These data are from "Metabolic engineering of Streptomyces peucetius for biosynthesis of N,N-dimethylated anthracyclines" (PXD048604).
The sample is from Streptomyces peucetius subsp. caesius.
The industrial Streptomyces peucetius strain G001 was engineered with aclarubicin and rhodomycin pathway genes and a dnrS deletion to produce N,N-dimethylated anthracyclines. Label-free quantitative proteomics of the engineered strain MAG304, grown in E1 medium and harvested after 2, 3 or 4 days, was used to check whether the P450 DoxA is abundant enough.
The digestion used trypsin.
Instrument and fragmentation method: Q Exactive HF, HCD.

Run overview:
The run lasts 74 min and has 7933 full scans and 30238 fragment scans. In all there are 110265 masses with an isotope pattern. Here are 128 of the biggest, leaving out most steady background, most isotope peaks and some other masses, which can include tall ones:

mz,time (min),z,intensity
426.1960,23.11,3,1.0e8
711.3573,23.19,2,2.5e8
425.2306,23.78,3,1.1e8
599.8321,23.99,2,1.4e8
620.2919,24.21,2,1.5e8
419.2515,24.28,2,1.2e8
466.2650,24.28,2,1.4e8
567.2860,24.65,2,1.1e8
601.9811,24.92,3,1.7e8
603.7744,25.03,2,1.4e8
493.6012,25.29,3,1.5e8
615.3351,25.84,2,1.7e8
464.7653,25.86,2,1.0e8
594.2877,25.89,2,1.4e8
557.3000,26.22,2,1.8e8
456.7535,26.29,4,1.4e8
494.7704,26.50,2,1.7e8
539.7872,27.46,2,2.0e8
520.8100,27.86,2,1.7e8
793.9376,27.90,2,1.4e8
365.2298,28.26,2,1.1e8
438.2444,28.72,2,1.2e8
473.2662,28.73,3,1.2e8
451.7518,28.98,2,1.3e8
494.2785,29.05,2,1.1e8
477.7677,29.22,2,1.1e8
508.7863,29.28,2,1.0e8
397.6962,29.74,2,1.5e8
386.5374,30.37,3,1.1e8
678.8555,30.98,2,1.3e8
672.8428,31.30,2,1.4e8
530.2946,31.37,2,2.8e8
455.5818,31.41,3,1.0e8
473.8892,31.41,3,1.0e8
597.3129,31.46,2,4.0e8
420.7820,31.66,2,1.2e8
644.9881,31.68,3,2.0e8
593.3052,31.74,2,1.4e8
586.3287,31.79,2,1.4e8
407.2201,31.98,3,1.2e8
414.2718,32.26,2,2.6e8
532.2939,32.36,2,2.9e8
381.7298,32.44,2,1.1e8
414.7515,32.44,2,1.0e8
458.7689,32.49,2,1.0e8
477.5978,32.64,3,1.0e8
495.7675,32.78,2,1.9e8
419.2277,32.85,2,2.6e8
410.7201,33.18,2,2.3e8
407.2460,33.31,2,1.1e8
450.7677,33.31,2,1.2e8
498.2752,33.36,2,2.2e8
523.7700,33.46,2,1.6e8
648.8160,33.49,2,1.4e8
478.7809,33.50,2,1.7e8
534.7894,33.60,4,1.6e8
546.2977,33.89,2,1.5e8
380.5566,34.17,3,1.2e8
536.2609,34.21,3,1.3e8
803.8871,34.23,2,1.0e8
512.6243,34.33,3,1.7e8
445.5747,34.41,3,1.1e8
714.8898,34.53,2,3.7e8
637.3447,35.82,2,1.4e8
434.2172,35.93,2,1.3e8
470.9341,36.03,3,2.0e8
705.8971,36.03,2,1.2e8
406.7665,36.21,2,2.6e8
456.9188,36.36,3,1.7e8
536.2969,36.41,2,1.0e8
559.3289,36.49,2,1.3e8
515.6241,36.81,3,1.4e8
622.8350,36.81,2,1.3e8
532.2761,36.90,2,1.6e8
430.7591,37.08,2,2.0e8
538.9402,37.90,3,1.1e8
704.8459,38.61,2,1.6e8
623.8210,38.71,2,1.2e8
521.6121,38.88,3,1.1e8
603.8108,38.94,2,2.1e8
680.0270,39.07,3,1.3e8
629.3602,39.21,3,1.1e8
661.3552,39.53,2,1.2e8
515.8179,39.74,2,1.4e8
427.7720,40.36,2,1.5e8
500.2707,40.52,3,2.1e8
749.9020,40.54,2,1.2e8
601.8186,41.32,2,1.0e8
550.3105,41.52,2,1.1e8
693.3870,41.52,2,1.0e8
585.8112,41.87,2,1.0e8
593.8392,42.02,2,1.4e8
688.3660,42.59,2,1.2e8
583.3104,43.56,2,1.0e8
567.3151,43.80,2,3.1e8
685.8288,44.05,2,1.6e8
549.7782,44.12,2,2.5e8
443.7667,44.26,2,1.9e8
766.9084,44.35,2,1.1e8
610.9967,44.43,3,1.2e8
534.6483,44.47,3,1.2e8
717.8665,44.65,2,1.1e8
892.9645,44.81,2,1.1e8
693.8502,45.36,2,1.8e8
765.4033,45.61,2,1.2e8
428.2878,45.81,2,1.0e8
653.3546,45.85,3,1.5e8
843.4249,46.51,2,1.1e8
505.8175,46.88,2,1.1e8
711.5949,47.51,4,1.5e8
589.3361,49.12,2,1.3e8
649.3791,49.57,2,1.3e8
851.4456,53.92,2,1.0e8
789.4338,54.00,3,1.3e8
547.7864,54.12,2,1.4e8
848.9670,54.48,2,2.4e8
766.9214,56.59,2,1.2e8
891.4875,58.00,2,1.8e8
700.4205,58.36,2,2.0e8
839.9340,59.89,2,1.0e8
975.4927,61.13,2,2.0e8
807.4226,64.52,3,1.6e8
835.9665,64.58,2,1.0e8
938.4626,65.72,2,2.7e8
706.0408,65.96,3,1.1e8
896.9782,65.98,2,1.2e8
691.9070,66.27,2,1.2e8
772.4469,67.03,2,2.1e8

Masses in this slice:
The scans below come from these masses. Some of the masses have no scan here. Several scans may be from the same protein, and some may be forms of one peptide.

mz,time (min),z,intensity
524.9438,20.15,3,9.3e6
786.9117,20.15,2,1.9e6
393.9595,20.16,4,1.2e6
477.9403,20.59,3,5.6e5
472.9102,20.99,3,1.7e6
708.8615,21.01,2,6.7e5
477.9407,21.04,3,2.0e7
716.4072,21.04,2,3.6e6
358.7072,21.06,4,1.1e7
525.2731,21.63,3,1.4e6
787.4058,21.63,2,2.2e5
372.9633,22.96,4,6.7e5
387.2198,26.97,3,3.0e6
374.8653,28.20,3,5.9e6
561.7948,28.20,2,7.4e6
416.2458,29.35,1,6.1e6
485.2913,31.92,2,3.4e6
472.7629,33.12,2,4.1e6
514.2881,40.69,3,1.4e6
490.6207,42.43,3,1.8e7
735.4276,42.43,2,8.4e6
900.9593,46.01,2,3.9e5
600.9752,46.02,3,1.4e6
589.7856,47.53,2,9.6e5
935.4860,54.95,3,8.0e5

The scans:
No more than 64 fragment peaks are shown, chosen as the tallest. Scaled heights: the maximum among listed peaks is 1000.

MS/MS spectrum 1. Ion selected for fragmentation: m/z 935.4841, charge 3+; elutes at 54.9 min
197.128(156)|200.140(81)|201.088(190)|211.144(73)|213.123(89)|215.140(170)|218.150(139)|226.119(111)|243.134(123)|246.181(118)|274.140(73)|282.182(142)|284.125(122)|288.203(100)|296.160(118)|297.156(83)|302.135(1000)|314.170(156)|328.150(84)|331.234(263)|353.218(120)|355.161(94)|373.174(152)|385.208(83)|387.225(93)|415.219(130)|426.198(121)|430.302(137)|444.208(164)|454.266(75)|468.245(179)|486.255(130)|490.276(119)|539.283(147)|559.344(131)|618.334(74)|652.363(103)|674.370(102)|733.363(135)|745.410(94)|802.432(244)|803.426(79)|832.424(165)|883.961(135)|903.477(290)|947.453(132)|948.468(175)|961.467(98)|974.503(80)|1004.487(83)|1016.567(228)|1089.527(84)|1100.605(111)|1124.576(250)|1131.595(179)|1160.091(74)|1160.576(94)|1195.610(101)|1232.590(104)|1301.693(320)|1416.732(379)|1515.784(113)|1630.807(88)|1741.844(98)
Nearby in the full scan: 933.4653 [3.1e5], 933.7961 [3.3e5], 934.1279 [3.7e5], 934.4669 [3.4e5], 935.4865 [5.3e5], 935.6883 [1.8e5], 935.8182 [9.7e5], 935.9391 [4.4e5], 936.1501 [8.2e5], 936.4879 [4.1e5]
Identified fragments: 302.135 b3, 1416.732 y14, 1301.693 y13, 903.477 y9, 331.234 y3, 1124.576 y22(2+), 802.432 y8, 1016.567 y10, 201.088 internal AE, 1131.595 y11, 468.245 b5-H2O, 948.468 y18(2+), 215.140 internal LT, 314.170 internal AEI, 197.128 internal LT-H2O, 539.283 b6-H2O, 282.182 internal APL, 218.150 y2, 430.302 y4, 559.344 y5, 415.219 b4, 486.255 b5, 243.134 internal EI, 284.125 b3-H2O, 353.218 internal IAAP, 490.276 internal PLAAH, 296.160 internal AEI-H2O, 1515.784 y15, 674.370 y6, 1195.610 y24(2+), 1741.844 y17-NH3, 745.410 y7, 387.225 a4, 1630.807 y16, 385.208 internal AEIA, 200.140 y2-H2O, 1160.091 y23(2+), 618.334 internal PLAAHQ, 211.144 internal PL, 274.140 a3
Ranking:
1. TAEIAAPLAAHQDVN[Deamidated]GIDLTGADEVLAK (98%)

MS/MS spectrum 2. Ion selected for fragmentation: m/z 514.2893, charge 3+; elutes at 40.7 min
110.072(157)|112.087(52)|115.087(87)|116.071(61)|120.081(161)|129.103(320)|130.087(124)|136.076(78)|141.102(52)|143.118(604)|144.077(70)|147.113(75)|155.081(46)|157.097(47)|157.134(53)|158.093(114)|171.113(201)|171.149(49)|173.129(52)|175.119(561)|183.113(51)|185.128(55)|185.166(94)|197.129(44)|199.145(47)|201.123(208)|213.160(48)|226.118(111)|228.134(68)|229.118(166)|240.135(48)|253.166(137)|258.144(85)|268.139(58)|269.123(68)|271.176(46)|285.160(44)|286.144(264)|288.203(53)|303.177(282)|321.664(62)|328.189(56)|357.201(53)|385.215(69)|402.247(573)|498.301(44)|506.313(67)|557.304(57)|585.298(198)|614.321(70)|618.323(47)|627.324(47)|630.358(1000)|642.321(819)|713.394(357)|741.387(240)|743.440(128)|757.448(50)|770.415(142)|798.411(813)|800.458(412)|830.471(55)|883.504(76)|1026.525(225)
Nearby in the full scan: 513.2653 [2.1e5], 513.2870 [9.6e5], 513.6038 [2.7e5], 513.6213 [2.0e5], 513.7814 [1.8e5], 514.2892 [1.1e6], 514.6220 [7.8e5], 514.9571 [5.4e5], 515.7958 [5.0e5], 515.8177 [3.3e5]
Identified fragments: 630.358 y5, 642.321 b5, 798.411 b7, 143.118 a1, 402.247 y3, 175.119 y1, 800.458 y7, 713.394 a6, 129.103 internal GV-CO, 303.177 y2, 741.387 b6, 1026.525 b9, 201.123 internal LD-CO, 171.113 b1, 585.298 b4, 229.118 internal LD, 770.415 a7, 743.440 y6, 158.093 y1-NH3, 185.166 internal LV-CO, 228.134 internal VQ, 321.664 b5(2+), 557.304 a4, 328.189 internal DLV, 112.087 imm R-NH3, 213.160 internal LV, 157.097 internal GV, 498.301 y4-NH3
Ranking:
1. [Carbamidomethyl]-LREEGVGLDLVQR (50%)
2. LREE[Carbamidomethyl]GVGLDLVQR (20%)
3. LRE[Carbamidomethyl]EGVGLDLVQR (20%)
The peaks do not settle the modification site.

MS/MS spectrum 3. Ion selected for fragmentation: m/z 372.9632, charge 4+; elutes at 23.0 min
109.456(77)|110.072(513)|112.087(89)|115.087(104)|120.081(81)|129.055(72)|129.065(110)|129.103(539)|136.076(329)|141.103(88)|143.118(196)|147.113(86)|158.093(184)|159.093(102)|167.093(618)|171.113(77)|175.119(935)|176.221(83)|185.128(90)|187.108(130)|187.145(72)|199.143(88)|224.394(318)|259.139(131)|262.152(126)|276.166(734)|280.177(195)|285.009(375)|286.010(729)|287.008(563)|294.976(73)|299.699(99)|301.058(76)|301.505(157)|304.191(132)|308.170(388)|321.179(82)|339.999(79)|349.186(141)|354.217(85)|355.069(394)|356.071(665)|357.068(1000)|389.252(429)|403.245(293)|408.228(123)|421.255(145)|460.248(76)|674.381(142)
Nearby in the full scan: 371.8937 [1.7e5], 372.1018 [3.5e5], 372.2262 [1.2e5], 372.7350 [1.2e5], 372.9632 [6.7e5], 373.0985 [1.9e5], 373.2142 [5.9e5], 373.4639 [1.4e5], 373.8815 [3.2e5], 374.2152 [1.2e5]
Identified fragments: 175.119 y1, 276.166 y2, 167.093 a1, 110.072 imm H, 389.252 y3, 308.170 b2, 403.245 b3-H2O, 280.177 a2, 158.093 y1-NH3, 421.255 b3, 674.381 y6, 259.139 y2-NH3, 408.228 b6(2+), 112.087 imm R-NH3
Ranking:
1. [Carbamidomethyl]-HLLEHKPSTLTR (45%)
2. H[Carbamidomethyl]LLEHKPSTLTR (25%)
The peaks do not settle the modification site.
Source protein: Large ribosomal subunit protein bL35 (rpmI, A0ABY6I2H5), if the peptide is right

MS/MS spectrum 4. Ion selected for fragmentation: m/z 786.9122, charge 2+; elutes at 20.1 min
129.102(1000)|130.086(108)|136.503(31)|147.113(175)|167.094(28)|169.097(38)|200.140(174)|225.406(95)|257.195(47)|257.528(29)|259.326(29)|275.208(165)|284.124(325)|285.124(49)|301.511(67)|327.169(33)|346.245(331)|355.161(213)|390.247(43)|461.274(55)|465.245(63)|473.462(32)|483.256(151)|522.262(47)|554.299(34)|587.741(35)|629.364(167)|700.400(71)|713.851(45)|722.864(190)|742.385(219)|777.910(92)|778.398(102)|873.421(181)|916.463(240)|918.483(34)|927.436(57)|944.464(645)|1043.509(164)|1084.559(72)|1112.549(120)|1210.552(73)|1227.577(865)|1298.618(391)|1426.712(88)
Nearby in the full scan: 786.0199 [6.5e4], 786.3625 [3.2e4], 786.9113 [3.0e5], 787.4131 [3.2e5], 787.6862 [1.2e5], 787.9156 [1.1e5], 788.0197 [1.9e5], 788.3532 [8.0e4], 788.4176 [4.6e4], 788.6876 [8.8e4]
Identified fragments: 129.102 y1-H2O, 1227.577 b12, 944.464 b9, 1298.618 b13, 346.245 y3, 284.124 internal PAD, 916.463 a9, 742.385 b7, 355.161 internal APAD, 873.421 b8, 147.113 y1, 200.140 internal AK, 629.364 y6, 275.208 y2, 483.256 internal PADAK, 1112.549 b11, 130.086 y1-NH3, 778.398 prec-NH3(2+), 777.910 prec-H2O(2+), 1426.712 b14, 1210.552 b12-NH3, 1084.559 a11, 700.400 y7, 927.436 b9-NH3, 461.274 y4, 257.195 y2-H2O, 713.851 b14(2+), 169.097 internal AP
Ranking:
1. RLTGNAEMAPADAKK (99%)
Source protein: Large ribosomal subunit protein bL35 (rpmI, A0ABY6I2H5)

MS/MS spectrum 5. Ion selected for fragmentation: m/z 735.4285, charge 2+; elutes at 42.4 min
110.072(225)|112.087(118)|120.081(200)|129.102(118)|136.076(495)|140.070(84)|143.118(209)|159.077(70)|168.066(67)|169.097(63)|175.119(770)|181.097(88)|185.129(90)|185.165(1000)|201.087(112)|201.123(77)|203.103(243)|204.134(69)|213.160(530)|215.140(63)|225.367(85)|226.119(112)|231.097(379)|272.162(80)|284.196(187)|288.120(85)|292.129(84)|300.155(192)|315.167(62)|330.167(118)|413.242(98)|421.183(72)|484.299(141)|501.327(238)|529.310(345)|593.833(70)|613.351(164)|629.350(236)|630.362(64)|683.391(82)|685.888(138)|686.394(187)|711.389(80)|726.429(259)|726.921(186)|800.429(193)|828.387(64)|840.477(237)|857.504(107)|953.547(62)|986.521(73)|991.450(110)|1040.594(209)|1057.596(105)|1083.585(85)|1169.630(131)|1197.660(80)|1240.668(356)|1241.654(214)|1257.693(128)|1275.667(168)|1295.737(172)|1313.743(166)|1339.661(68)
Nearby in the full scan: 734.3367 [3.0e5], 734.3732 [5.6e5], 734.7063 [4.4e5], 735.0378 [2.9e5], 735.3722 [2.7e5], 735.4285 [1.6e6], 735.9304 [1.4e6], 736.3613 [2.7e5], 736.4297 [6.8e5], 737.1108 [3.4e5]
Identified fragments: 185.165 a2, 175.119 y1, 213.160 b2, 1240.668 y11-NH3, 529.310 y9(2+), 726.429 prec-H2O(2+), 501.327 y4, 840.477 b8, 629.350 y11(2+), 1040.594 y9-NH3, 300.155 internal IEG, 284.196 b3, 686.394 y12(2+) 13C, 726.921 prec-NH3(2+), 1295.737 b12, 613.351 b6, 484.299 y4-NH3, 685.888 y12(2+), 1169.630 y10-NH3, 1257.693 y11, 112.087 imm R-NH3, 330.167 internal ESL, 201.087 internal AE, 857.504 y7, 1057.596 y9, 413.242 b4, 185.129 internal IA, 288.120 internal AES, 201.123 internal SL, 593.833 y10(2+), 630.362 y5, 953.547 y8-NH3, 315.167 internal SLN
Ranking:
1. VIAESLNIEGLRR (99%)
Source protein: Translation initiation factor IF-2 (infB, A0ABY6IDD9)

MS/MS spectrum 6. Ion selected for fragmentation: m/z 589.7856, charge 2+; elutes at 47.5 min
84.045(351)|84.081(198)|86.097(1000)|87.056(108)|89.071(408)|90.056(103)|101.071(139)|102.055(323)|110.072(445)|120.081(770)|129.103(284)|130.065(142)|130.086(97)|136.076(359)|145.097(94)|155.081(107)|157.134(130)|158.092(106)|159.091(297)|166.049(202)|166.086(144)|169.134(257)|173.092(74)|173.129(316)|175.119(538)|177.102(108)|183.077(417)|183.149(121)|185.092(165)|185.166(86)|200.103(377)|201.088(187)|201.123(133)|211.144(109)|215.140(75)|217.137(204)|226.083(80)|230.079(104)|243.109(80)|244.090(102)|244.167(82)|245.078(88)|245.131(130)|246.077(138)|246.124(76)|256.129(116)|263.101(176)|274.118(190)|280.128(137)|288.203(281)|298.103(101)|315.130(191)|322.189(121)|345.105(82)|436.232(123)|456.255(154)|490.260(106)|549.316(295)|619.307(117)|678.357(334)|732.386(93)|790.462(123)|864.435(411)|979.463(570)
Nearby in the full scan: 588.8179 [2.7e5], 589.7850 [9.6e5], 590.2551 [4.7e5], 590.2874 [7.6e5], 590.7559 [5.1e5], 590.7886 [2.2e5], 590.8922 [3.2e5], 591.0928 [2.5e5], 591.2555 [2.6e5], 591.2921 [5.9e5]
Identified fragments: 86.097 imm L/I, 120.081 imm F, 979.463 y7, 175.119 y1, 183.077 b2-NH3, 864.435 y6, 200.103 b2, 84.045 imm E-H2O, 678.357 y5, 102.055 imm E, 159.091 imm W, 549.316 y4, 315.130 b3, 101.071 imm Q, 436.232 y3, 322.189 y2, 87.056 imm N, 158.092 y1-NH3, 298.103 b3-NH3
Ranking:
1. AQDWELNFR (99%)
Source protein: Glycosyltransferase family 2 protein (OGH68_13860, A0ABY6I9D7)

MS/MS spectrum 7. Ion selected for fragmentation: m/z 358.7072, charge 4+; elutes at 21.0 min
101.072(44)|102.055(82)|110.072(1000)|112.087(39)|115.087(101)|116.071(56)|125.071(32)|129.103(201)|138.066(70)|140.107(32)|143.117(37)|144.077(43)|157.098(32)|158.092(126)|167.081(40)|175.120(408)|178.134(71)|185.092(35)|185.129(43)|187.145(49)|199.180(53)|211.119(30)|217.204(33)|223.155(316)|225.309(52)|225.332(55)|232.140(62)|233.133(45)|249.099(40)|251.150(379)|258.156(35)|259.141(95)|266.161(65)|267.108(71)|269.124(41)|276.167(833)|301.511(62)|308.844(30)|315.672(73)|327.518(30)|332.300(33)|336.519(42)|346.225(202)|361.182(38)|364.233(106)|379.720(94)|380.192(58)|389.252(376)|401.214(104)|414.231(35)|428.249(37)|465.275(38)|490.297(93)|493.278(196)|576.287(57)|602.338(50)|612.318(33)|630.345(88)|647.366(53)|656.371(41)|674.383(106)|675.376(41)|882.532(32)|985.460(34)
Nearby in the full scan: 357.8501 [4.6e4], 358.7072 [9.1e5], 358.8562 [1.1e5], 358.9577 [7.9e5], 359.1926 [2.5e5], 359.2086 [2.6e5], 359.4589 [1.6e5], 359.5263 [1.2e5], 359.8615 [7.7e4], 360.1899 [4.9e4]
Identified fragments: 110.072 imm H, 276.167 y2, 175.120 y1, 251.150 b2, 389.252 y3, 223.155 a2, 346.225 b3-H2O, 493.278 b4, 158.092 y1-NH3, 674.383 y6, 364.233 b3, 259.141 y2-NH3, 379.720 b6(2+), 490.297 y4, 630.345 b5, 102.055 imm E, 315.672 b5(2+), 267.108 internal EH, 266.161 internal HK, 380.192 internal LEH, 602.338 a5, 656.371 y6-H2O, 167.081 internal PS-H2O, 249.099 internal EH-H2O, 112.087 imm R-NH3, 428.249 b7(2+), 258.156 y2-H2O, 185.092 internal PS, 612.318 b5-H2O, 157.098 internal PS-CO
Ranking:
1. HLLEHKPSTLTR (99%)
Source protein: Large ribosomal subunit protein bL35 (rpmI, A0ABY6I2H5)

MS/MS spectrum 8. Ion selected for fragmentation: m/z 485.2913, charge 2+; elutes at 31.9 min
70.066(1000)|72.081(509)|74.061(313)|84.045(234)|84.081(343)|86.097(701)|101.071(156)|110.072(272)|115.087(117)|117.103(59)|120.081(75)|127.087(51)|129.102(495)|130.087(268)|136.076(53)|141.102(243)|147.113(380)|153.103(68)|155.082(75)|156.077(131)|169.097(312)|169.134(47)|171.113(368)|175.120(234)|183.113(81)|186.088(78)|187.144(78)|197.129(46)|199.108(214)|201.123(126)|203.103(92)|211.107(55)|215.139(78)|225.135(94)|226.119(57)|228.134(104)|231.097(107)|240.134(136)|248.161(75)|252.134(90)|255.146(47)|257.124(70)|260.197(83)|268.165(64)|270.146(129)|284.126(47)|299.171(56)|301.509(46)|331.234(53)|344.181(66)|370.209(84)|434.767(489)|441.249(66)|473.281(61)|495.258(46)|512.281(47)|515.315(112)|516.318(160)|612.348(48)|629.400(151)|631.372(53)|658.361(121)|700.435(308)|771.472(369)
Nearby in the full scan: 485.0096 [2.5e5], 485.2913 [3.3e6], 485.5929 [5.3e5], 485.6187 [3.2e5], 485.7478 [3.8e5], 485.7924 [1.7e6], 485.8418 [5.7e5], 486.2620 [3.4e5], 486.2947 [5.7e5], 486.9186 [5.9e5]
Identified fragments: 70.066 imm P, 86.097 imm L/I, 129.102 y1-H2O, 434.767 y9(2+), 147.113 y1, 771.472 y8, 171.113 a2, 84.081 imm K-NH3, 74.061 a1, 169.097 internal PA, 700.435 y7, 130.087 y1-NH3, 141.102 internal PA-CO, 199.108 b2, 516.318 y5, 629.400 y6, 240.134 internal PAA, 270.146 b3, 228.134 internal LN, 252.134 b3-H2O, 370.209 internal AALN, 260.197 y2, 186.088 internal NA, 257.124 internal NAA, 299.171 internal ALN, 331.234 y3
Ranking:
1. TPAALNAAIK (99%)
Source protein: Glycosyltransferase family 2 protein (OGH68_13860, A0ABY6I9D7)

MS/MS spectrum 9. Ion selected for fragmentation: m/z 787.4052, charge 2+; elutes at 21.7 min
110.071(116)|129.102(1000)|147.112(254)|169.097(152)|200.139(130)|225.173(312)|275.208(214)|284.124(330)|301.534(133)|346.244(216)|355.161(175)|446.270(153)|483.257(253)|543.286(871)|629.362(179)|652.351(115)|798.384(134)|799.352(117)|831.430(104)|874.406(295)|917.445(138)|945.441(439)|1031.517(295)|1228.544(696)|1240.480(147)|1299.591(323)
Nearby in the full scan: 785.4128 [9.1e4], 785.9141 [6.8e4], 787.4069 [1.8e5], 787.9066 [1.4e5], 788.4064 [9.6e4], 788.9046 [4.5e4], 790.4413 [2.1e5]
Relative to scan 4, the neutral mass is about 0.99 Da heavier. Recurring here: scan 4's y1, y2, y3 and y6. Moved by the same mass: scan 4's b8 to 874.406, b9 to 945.441, b13 to 1299.591.
Identified fragments: 129.102 y1-H2O, 543.286 b5, 945.441 b9, 284.124 internal PAD, 1299.591 b13, 1031.517 y10, 874.406 b8, 147.112 y1, 483.257 internal PADAK, 346.244 y3, 275.208 y2, 629.362 y6, 355.161 internal APAD, 169.097 internal AP, 917.445 a9, 200.139 internal AK, 831.430 y8
Ranking:
1. RLTGN[Deamidated]AEMAPADAKK (99%)
Source protein: Large ribosomal subunit protein bL35 (rpmI, A0ABY6I2H5)

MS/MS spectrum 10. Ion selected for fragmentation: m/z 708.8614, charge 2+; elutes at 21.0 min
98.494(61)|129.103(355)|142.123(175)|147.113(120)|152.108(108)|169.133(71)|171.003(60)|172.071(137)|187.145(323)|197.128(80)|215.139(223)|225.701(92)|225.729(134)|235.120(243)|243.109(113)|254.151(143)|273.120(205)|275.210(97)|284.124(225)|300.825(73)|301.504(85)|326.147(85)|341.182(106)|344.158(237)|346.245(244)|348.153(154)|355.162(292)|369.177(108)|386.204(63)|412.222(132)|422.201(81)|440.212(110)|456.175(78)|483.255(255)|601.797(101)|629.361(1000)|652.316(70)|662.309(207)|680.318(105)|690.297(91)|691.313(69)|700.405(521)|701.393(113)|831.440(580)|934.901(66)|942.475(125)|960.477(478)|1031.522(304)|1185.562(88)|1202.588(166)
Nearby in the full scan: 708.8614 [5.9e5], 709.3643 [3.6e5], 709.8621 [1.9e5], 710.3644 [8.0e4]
Compared with scan 4, the neutral mass is about 156.10 Da lighter. Shared peaks include that scan's y1, y2, y3, y6 and y7.
Identified fragments: 629.361 y6, 831.440 y8, 700.405 y7, 960.477 y9, 129.103 y1-H2O, 187.145 a2, 1031.522 y10, 355.162 internal APAD, 483.255 internal PADAK, 346.245 y3, 344.158 internal TGNA, 284.124 internal PAD, 215.139 b2, 273.120 internal TGN, 1202.588 y12, 254.151 b3-H2O, 172.071 internal GN, 942.475 y9-H2O, 147.113 y1, 243.109 internal GNA, 440.212 b5-NH3, 369.177 b4-NH3, 601.797 y12(2+), 275.210 y2, 1185.562 y12-NH3, 197.128 b2-H2O, 652.316 y13(2+), 386.204 b4
Ranking:
1. LTGNAEMAPADAKK (99%)
Source protein: Large ribosomal subunit protein bL35 (rpmI, A0ABY6I2H5)

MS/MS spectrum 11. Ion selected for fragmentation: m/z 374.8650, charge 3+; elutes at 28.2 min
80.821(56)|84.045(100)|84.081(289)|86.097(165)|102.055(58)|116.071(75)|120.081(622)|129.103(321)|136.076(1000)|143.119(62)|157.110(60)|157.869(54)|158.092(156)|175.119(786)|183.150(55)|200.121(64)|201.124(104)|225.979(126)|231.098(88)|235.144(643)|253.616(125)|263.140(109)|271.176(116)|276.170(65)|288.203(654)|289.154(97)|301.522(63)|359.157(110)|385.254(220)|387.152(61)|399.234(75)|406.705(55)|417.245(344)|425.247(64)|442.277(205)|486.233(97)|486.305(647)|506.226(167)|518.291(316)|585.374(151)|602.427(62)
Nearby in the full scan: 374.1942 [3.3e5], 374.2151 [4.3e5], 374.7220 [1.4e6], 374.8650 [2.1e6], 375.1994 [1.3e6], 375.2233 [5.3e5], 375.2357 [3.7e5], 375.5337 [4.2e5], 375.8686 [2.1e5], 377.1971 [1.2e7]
Identified fragments: 175.119 y1, 288.203 y2, 120.081 imm F, 417.245 y3, 518.291 y4, 84.081 imm K-NH3, 506.226 b4, 86.097 imm L/I, 158.092 y1-NH3, 253.616 b4(2+), 271.176 y2-NH3, 359.157 internal KDD, 201.124 internal VT, 84.045 imm E-H2O, 231.098 internal TE, 399.234 y3-H2O, 276.170 b2, 200.121 y3-H2O(2+), 157.110 y1-H2O, 102.055 imm E
Ranking:
1. FKDDVTEIR (99%)
Source protein: Translation initiation factor IF-2 (infB, A0ABY6IDD9)

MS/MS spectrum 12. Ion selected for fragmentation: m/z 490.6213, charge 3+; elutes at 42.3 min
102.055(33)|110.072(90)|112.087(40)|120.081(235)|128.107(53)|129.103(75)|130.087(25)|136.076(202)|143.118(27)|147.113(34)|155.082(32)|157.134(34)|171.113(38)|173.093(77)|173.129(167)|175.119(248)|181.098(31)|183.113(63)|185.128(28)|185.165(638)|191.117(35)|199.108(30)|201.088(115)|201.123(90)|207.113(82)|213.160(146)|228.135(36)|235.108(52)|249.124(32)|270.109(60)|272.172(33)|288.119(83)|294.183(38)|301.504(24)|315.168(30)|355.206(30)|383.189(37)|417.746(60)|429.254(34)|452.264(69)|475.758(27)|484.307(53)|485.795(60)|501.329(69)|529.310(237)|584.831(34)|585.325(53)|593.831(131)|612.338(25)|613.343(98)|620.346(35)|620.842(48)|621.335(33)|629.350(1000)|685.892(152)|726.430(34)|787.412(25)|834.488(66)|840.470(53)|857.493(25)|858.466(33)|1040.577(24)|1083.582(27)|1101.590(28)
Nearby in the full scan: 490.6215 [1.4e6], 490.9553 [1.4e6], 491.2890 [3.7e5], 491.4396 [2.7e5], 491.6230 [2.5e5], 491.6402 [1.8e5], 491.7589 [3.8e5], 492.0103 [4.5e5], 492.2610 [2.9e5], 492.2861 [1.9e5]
Same neutral mass as scan 5, in a different charge state and at about the same time. Recurring here: that scan's b2, y1, y4, y7, y9(2+), y10(2+), y11(2+) and y12(2+).
Identified fragments: 629.350 y11(2+), 185.165 a2, 175.119 y1, 529.310 y9(2+), 173.129 internal SL-CO, 685.892 y12(2+), 213.160 b2, 593.831 y10(2+), 201.088 internal AE, 613.343 y5-NH3, 201.123 internal SL, 288.119 internal AES, 173.093 internal AE-CO, 501.329 y4, 183.113 internal SL-H2O, 485.795 y8(2+), 270.109 internal AES-H2O, 620.842 y11-NH3(2+), 112.087 imm R-NH3, 171.113 internal GL, 228.135 internal LN, 620.346 y11-H2O(2+), 157.134 internal IA-CO, 726.430 y6-NH3, 429.254 y7(2+), 584.831 y10-H2O(2+), 102.055 imm E, 315.168 internal SLN, 185.128 internal IA, 143.118 internal GL-CO, 857.493 y7, 1040.577 y9-NH3
Ranking:
1. VIAESLNIEGLRR (99%)
Source protein: Translation initiation factor IF-2 (infB, A0ABY6IDD9)

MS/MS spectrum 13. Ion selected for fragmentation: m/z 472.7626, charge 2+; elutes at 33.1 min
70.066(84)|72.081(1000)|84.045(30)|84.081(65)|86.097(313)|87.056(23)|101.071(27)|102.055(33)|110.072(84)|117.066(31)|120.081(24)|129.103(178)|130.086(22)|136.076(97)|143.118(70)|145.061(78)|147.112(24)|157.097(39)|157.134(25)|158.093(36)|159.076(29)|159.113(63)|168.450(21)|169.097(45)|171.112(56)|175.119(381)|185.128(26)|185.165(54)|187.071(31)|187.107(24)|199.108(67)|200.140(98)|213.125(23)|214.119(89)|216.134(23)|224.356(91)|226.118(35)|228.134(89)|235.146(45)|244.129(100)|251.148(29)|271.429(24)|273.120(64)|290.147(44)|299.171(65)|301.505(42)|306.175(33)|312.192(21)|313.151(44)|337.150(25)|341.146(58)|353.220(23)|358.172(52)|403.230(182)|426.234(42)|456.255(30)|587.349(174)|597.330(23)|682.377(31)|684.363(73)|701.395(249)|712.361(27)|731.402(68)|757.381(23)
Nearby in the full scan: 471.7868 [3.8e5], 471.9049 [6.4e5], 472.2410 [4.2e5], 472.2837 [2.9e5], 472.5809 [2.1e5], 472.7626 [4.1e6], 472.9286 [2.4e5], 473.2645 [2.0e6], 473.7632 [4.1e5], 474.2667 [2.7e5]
Identified fragments: 72.081 imm V, 175.119 y1, 86.097 imm L/I, 701.395 y6, 403.230 y3, 129.103 internal GV-CO, 587.349 y5, 244.129 b3, 200.140 internal NL-CO, 214.119 internal VN, 228.134 internal NL, 145.061 b2, 684.363 y6-NH3, 299.171 internal NLA, 273.120 y2-NH3, 341.146 b4-NH3, 358.172 b4, 290.147 y2, 157.097 internal GV, 158.093 y1-NH3, 226.118 b3-H2O, 117.066 a2, 456.255 y4-H2O, 185.128 internal LA, 157.134 internal LA-CO, 87.056 imm N, 216.134 a3
Ranking:
1. SGVNLAIDR (99%)

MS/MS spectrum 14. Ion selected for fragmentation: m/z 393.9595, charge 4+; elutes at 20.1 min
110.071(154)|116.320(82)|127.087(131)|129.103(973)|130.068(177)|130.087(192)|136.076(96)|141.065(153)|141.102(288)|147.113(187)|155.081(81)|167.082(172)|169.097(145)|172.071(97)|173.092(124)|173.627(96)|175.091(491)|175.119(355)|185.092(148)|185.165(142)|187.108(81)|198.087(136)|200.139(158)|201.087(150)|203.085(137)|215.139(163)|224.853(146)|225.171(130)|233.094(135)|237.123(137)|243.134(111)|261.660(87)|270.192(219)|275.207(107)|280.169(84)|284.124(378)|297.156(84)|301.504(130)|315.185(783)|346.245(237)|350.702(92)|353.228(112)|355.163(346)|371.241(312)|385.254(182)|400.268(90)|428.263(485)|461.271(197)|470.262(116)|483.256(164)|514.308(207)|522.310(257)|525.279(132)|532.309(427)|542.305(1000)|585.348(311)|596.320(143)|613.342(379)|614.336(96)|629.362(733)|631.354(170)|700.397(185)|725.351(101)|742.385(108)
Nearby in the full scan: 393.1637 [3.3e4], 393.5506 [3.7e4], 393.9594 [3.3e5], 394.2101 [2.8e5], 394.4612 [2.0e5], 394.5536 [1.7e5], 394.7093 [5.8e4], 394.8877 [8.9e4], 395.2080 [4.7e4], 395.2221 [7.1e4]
The same neutral mass as scan 4, at another charge and at about the same time. Recurring here: that scan's b7, y1, y2, y3, y4, y6 and y7.
Identified fragments: 542.305 b5, 129.103 y1-H2O, 315.185 y6(2+), 629.362 y6, 175.091 internal MA-CO, 428.263 b4, 532.309 y5, 613.342 b6, 284.124 internal PAD, 355.163 internal APAD, 371.241 b3, 585.348 a6, 141.102 internal AP-CO, 346.245 y3, 270.192 b2, 514.308 a5, 461.271 y4, 130.087 y1-NH3, 147.113 y1, 700.397 y7, 483.256 internal PADAK, 215.139 internal LT, 200.139 internal AK, 201.087 internal AE, 169.097 internal AP, 596.320 b6-NH3, 203.085 internal MA, 525.279 b5-NH3, 127.087 b2-NH3(2+), 173.092 internal AE-CO, 353.228 b3-H2O, 742.385 b7, 275.207 y2, 725.351 b7-NH3, 172.071 internal GN, 173.627 y3(2+), 350.702 y7(2+), 400.268 a4
Ranking:
1. RLTGNAEMAPADAKK (99%)
Source protein: Large ribosomal subunit protein bL35 (rpmI, A0ABY6I2H5)

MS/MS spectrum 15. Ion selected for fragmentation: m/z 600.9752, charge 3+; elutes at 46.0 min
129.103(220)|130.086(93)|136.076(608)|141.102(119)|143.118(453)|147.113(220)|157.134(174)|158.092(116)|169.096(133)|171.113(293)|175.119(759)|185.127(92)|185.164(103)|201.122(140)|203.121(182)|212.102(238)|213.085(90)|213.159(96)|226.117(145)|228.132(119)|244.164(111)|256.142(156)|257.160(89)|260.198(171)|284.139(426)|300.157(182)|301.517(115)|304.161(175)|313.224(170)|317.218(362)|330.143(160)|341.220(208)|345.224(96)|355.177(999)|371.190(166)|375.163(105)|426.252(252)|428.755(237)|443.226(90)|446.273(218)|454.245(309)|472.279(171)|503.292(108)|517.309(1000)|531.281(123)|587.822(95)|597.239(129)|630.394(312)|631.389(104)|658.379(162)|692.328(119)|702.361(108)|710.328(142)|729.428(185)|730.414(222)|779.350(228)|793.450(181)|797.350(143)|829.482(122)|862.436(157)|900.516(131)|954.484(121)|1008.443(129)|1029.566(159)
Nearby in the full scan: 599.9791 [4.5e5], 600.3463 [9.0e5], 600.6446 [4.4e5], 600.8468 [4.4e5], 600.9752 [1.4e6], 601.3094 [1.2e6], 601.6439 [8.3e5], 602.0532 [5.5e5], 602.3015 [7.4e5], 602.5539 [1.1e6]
Identified fragments: 517.309 y5, 175.119 y1, 136.076 imm Y, 630.394 y6, 454.245 y8(2+), 779.350 b8-H2O, 446.273 y4, 793.450 y7, 797.350 b8, 710.328 b7, 597.239 b6, 1008.443 b10, 692.328 b7-H2O, 158.092 y1-NH3, 375.163 internal PNY, 345.224 y3, 257.160 y2-NH3
Ranking:
1. VDGHGMLSPNYIATAVR (99%)
Source protein: Glycosyltransferase family 2 protein (OGH68_13860, A0ABY6I9D7)

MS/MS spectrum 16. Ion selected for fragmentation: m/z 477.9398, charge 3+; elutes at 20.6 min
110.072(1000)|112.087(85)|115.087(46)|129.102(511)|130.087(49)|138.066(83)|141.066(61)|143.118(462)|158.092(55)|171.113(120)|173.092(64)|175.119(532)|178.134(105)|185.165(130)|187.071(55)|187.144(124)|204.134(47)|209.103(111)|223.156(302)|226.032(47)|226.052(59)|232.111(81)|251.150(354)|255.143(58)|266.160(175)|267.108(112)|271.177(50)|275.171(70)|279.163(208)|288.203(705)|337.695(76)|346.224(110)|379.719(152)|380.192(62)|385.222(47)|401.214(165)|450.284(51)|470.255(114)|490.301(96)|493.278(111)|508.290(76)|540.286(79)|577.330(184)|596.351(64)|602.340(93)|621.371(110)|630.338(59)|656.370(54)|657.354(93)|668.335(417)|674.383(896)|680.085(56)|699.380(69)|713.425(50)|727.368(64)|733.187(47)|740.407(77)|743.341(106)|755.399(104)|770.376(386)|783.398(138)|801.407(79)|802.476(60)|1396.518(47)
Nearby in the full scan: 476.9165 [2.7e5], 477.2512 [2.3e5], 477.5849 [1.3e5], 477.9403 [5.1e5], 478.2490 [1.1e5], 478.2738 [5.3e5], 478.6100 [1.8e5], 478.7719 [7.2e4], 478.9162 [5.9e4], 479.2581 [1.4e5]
Same neutral mass as scan 7, in a different charge state and at about the same time. Recurring here: that scan's b2, b4, b5, b6(2+), y1, y4 and y6.
Identified fragments: 110.072 imm H, 674.383 y6, 175.119 y1, 251.150 b2, 223.156 a2, 577.330 y5, 266.160 internal HK, 379.719 b6(2+), 267.108 internal EH, 493.278 b4, 346.224 b3-H2O, 490.301 y4, 602.340 a5, 657.354 y6-NH3, 112.087 imm R-NH3, 337.695 y6(2+), 508.290 internal LEHK, 380.192 internal LEH, 802.476 y7, 630.338 b5, 158.092 y1-NH3, 656.370 y6-H2O
Ranking:
1. HLLEHKPSTLTR (98%)
Source protein: Large ribosomal subunit protein bL35 (rpmI, A0ABY6I2H5)

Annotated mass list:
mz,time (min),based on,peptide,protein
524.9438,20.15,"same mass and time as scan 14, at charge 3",RLTGNAEMAPADAKK,rpmI
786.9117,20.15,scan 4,RLTGNAEMAPADAKK,rpmI
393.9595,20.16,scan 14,RLTGNAEMAPADAKK,rpmI
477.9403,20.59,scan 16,HLLEHKPSTLTR,rpmI
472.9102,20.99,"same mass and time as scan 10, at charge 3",LTGNAEMAPADAKK,rpmI
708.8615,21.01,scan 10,LTGNAEMAPADAKK,rpmI
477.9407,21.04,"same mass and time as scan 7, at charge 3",HLLEHKPSTLTR,rpmI
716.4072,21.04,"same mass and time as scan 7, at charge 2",HLLEHKPSTLTR,rpmI
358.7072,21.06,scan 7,HLLEHKPSTLTR,rpmI
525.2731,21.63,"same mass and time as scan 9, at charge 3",RLTGN[Deamidated]AEMAPADAKK,rpmI
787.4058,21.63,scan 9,RLTGN[Deamidated]AEMAPADAKK,rpmI
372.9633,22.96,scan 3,[Carbamidomethyl]-HLLEHKPSTLTR (only a guess),"rpmI, if the peptide is right"
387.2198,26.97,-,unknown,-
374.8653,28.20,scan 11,FKDDVTEIR,infB
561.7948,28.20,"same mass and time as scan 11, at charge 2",FKDDVTEIR,infB
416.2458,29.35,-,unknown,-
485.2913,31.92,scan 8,TPAALNAAIK,Glycosyltransferase family 2 protein (A0ABY6I9D7)
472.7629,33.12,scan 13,SGVNLAIDR,-
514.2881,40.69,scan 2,[Carbamidomethyl]-LREEGVGLDLVQR (site uncertain),-
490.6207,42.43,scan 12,VIAESLNIEGLRR,infB
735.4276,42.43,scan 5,VIAESLNIEGLRR,infB
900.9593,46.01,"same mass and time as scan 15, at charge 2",VDGHGMLSPNYIATAVR,Glycosyltransferase family 2 protein (A0ABY6I9D7)
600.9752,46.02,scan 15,VDGHGMLSPNYIATAVR,Glycosyltransferase family 2 protein (A0ABY6I9D7)
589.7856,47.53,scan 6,AQDWELNFR,Glycosyltransferase family 2 protein (A0ABY6I9D7)
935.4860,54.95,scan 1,TAEIAAPLAAHQDVN[Deamidated]GIDLTGADEVLAK,-

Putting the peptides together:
- Scans 4, 7, 9, 10, 14 and 16: 3 peptides of Large ribosomal subunit protein bL35 (rpmI, A0ABY6I2H5). These scans cover residues 31-57 of its 64 residues. Scan 3 may belong here too.
- Scans 5, 11 and 12: 2 peptides of Translation initiation factor IF-2 (infB, A0ABY6IDD9). These scans cover residues 972-993 of its 1025 residues.
- Scans 6, 8 and 15: 3 peptides of Glycosyltransferase family 2 protein (OGH68_13860, A0ABY6I9D7). These scans cover residues 73-82, 92-108 and 184-192 of its 338 residues.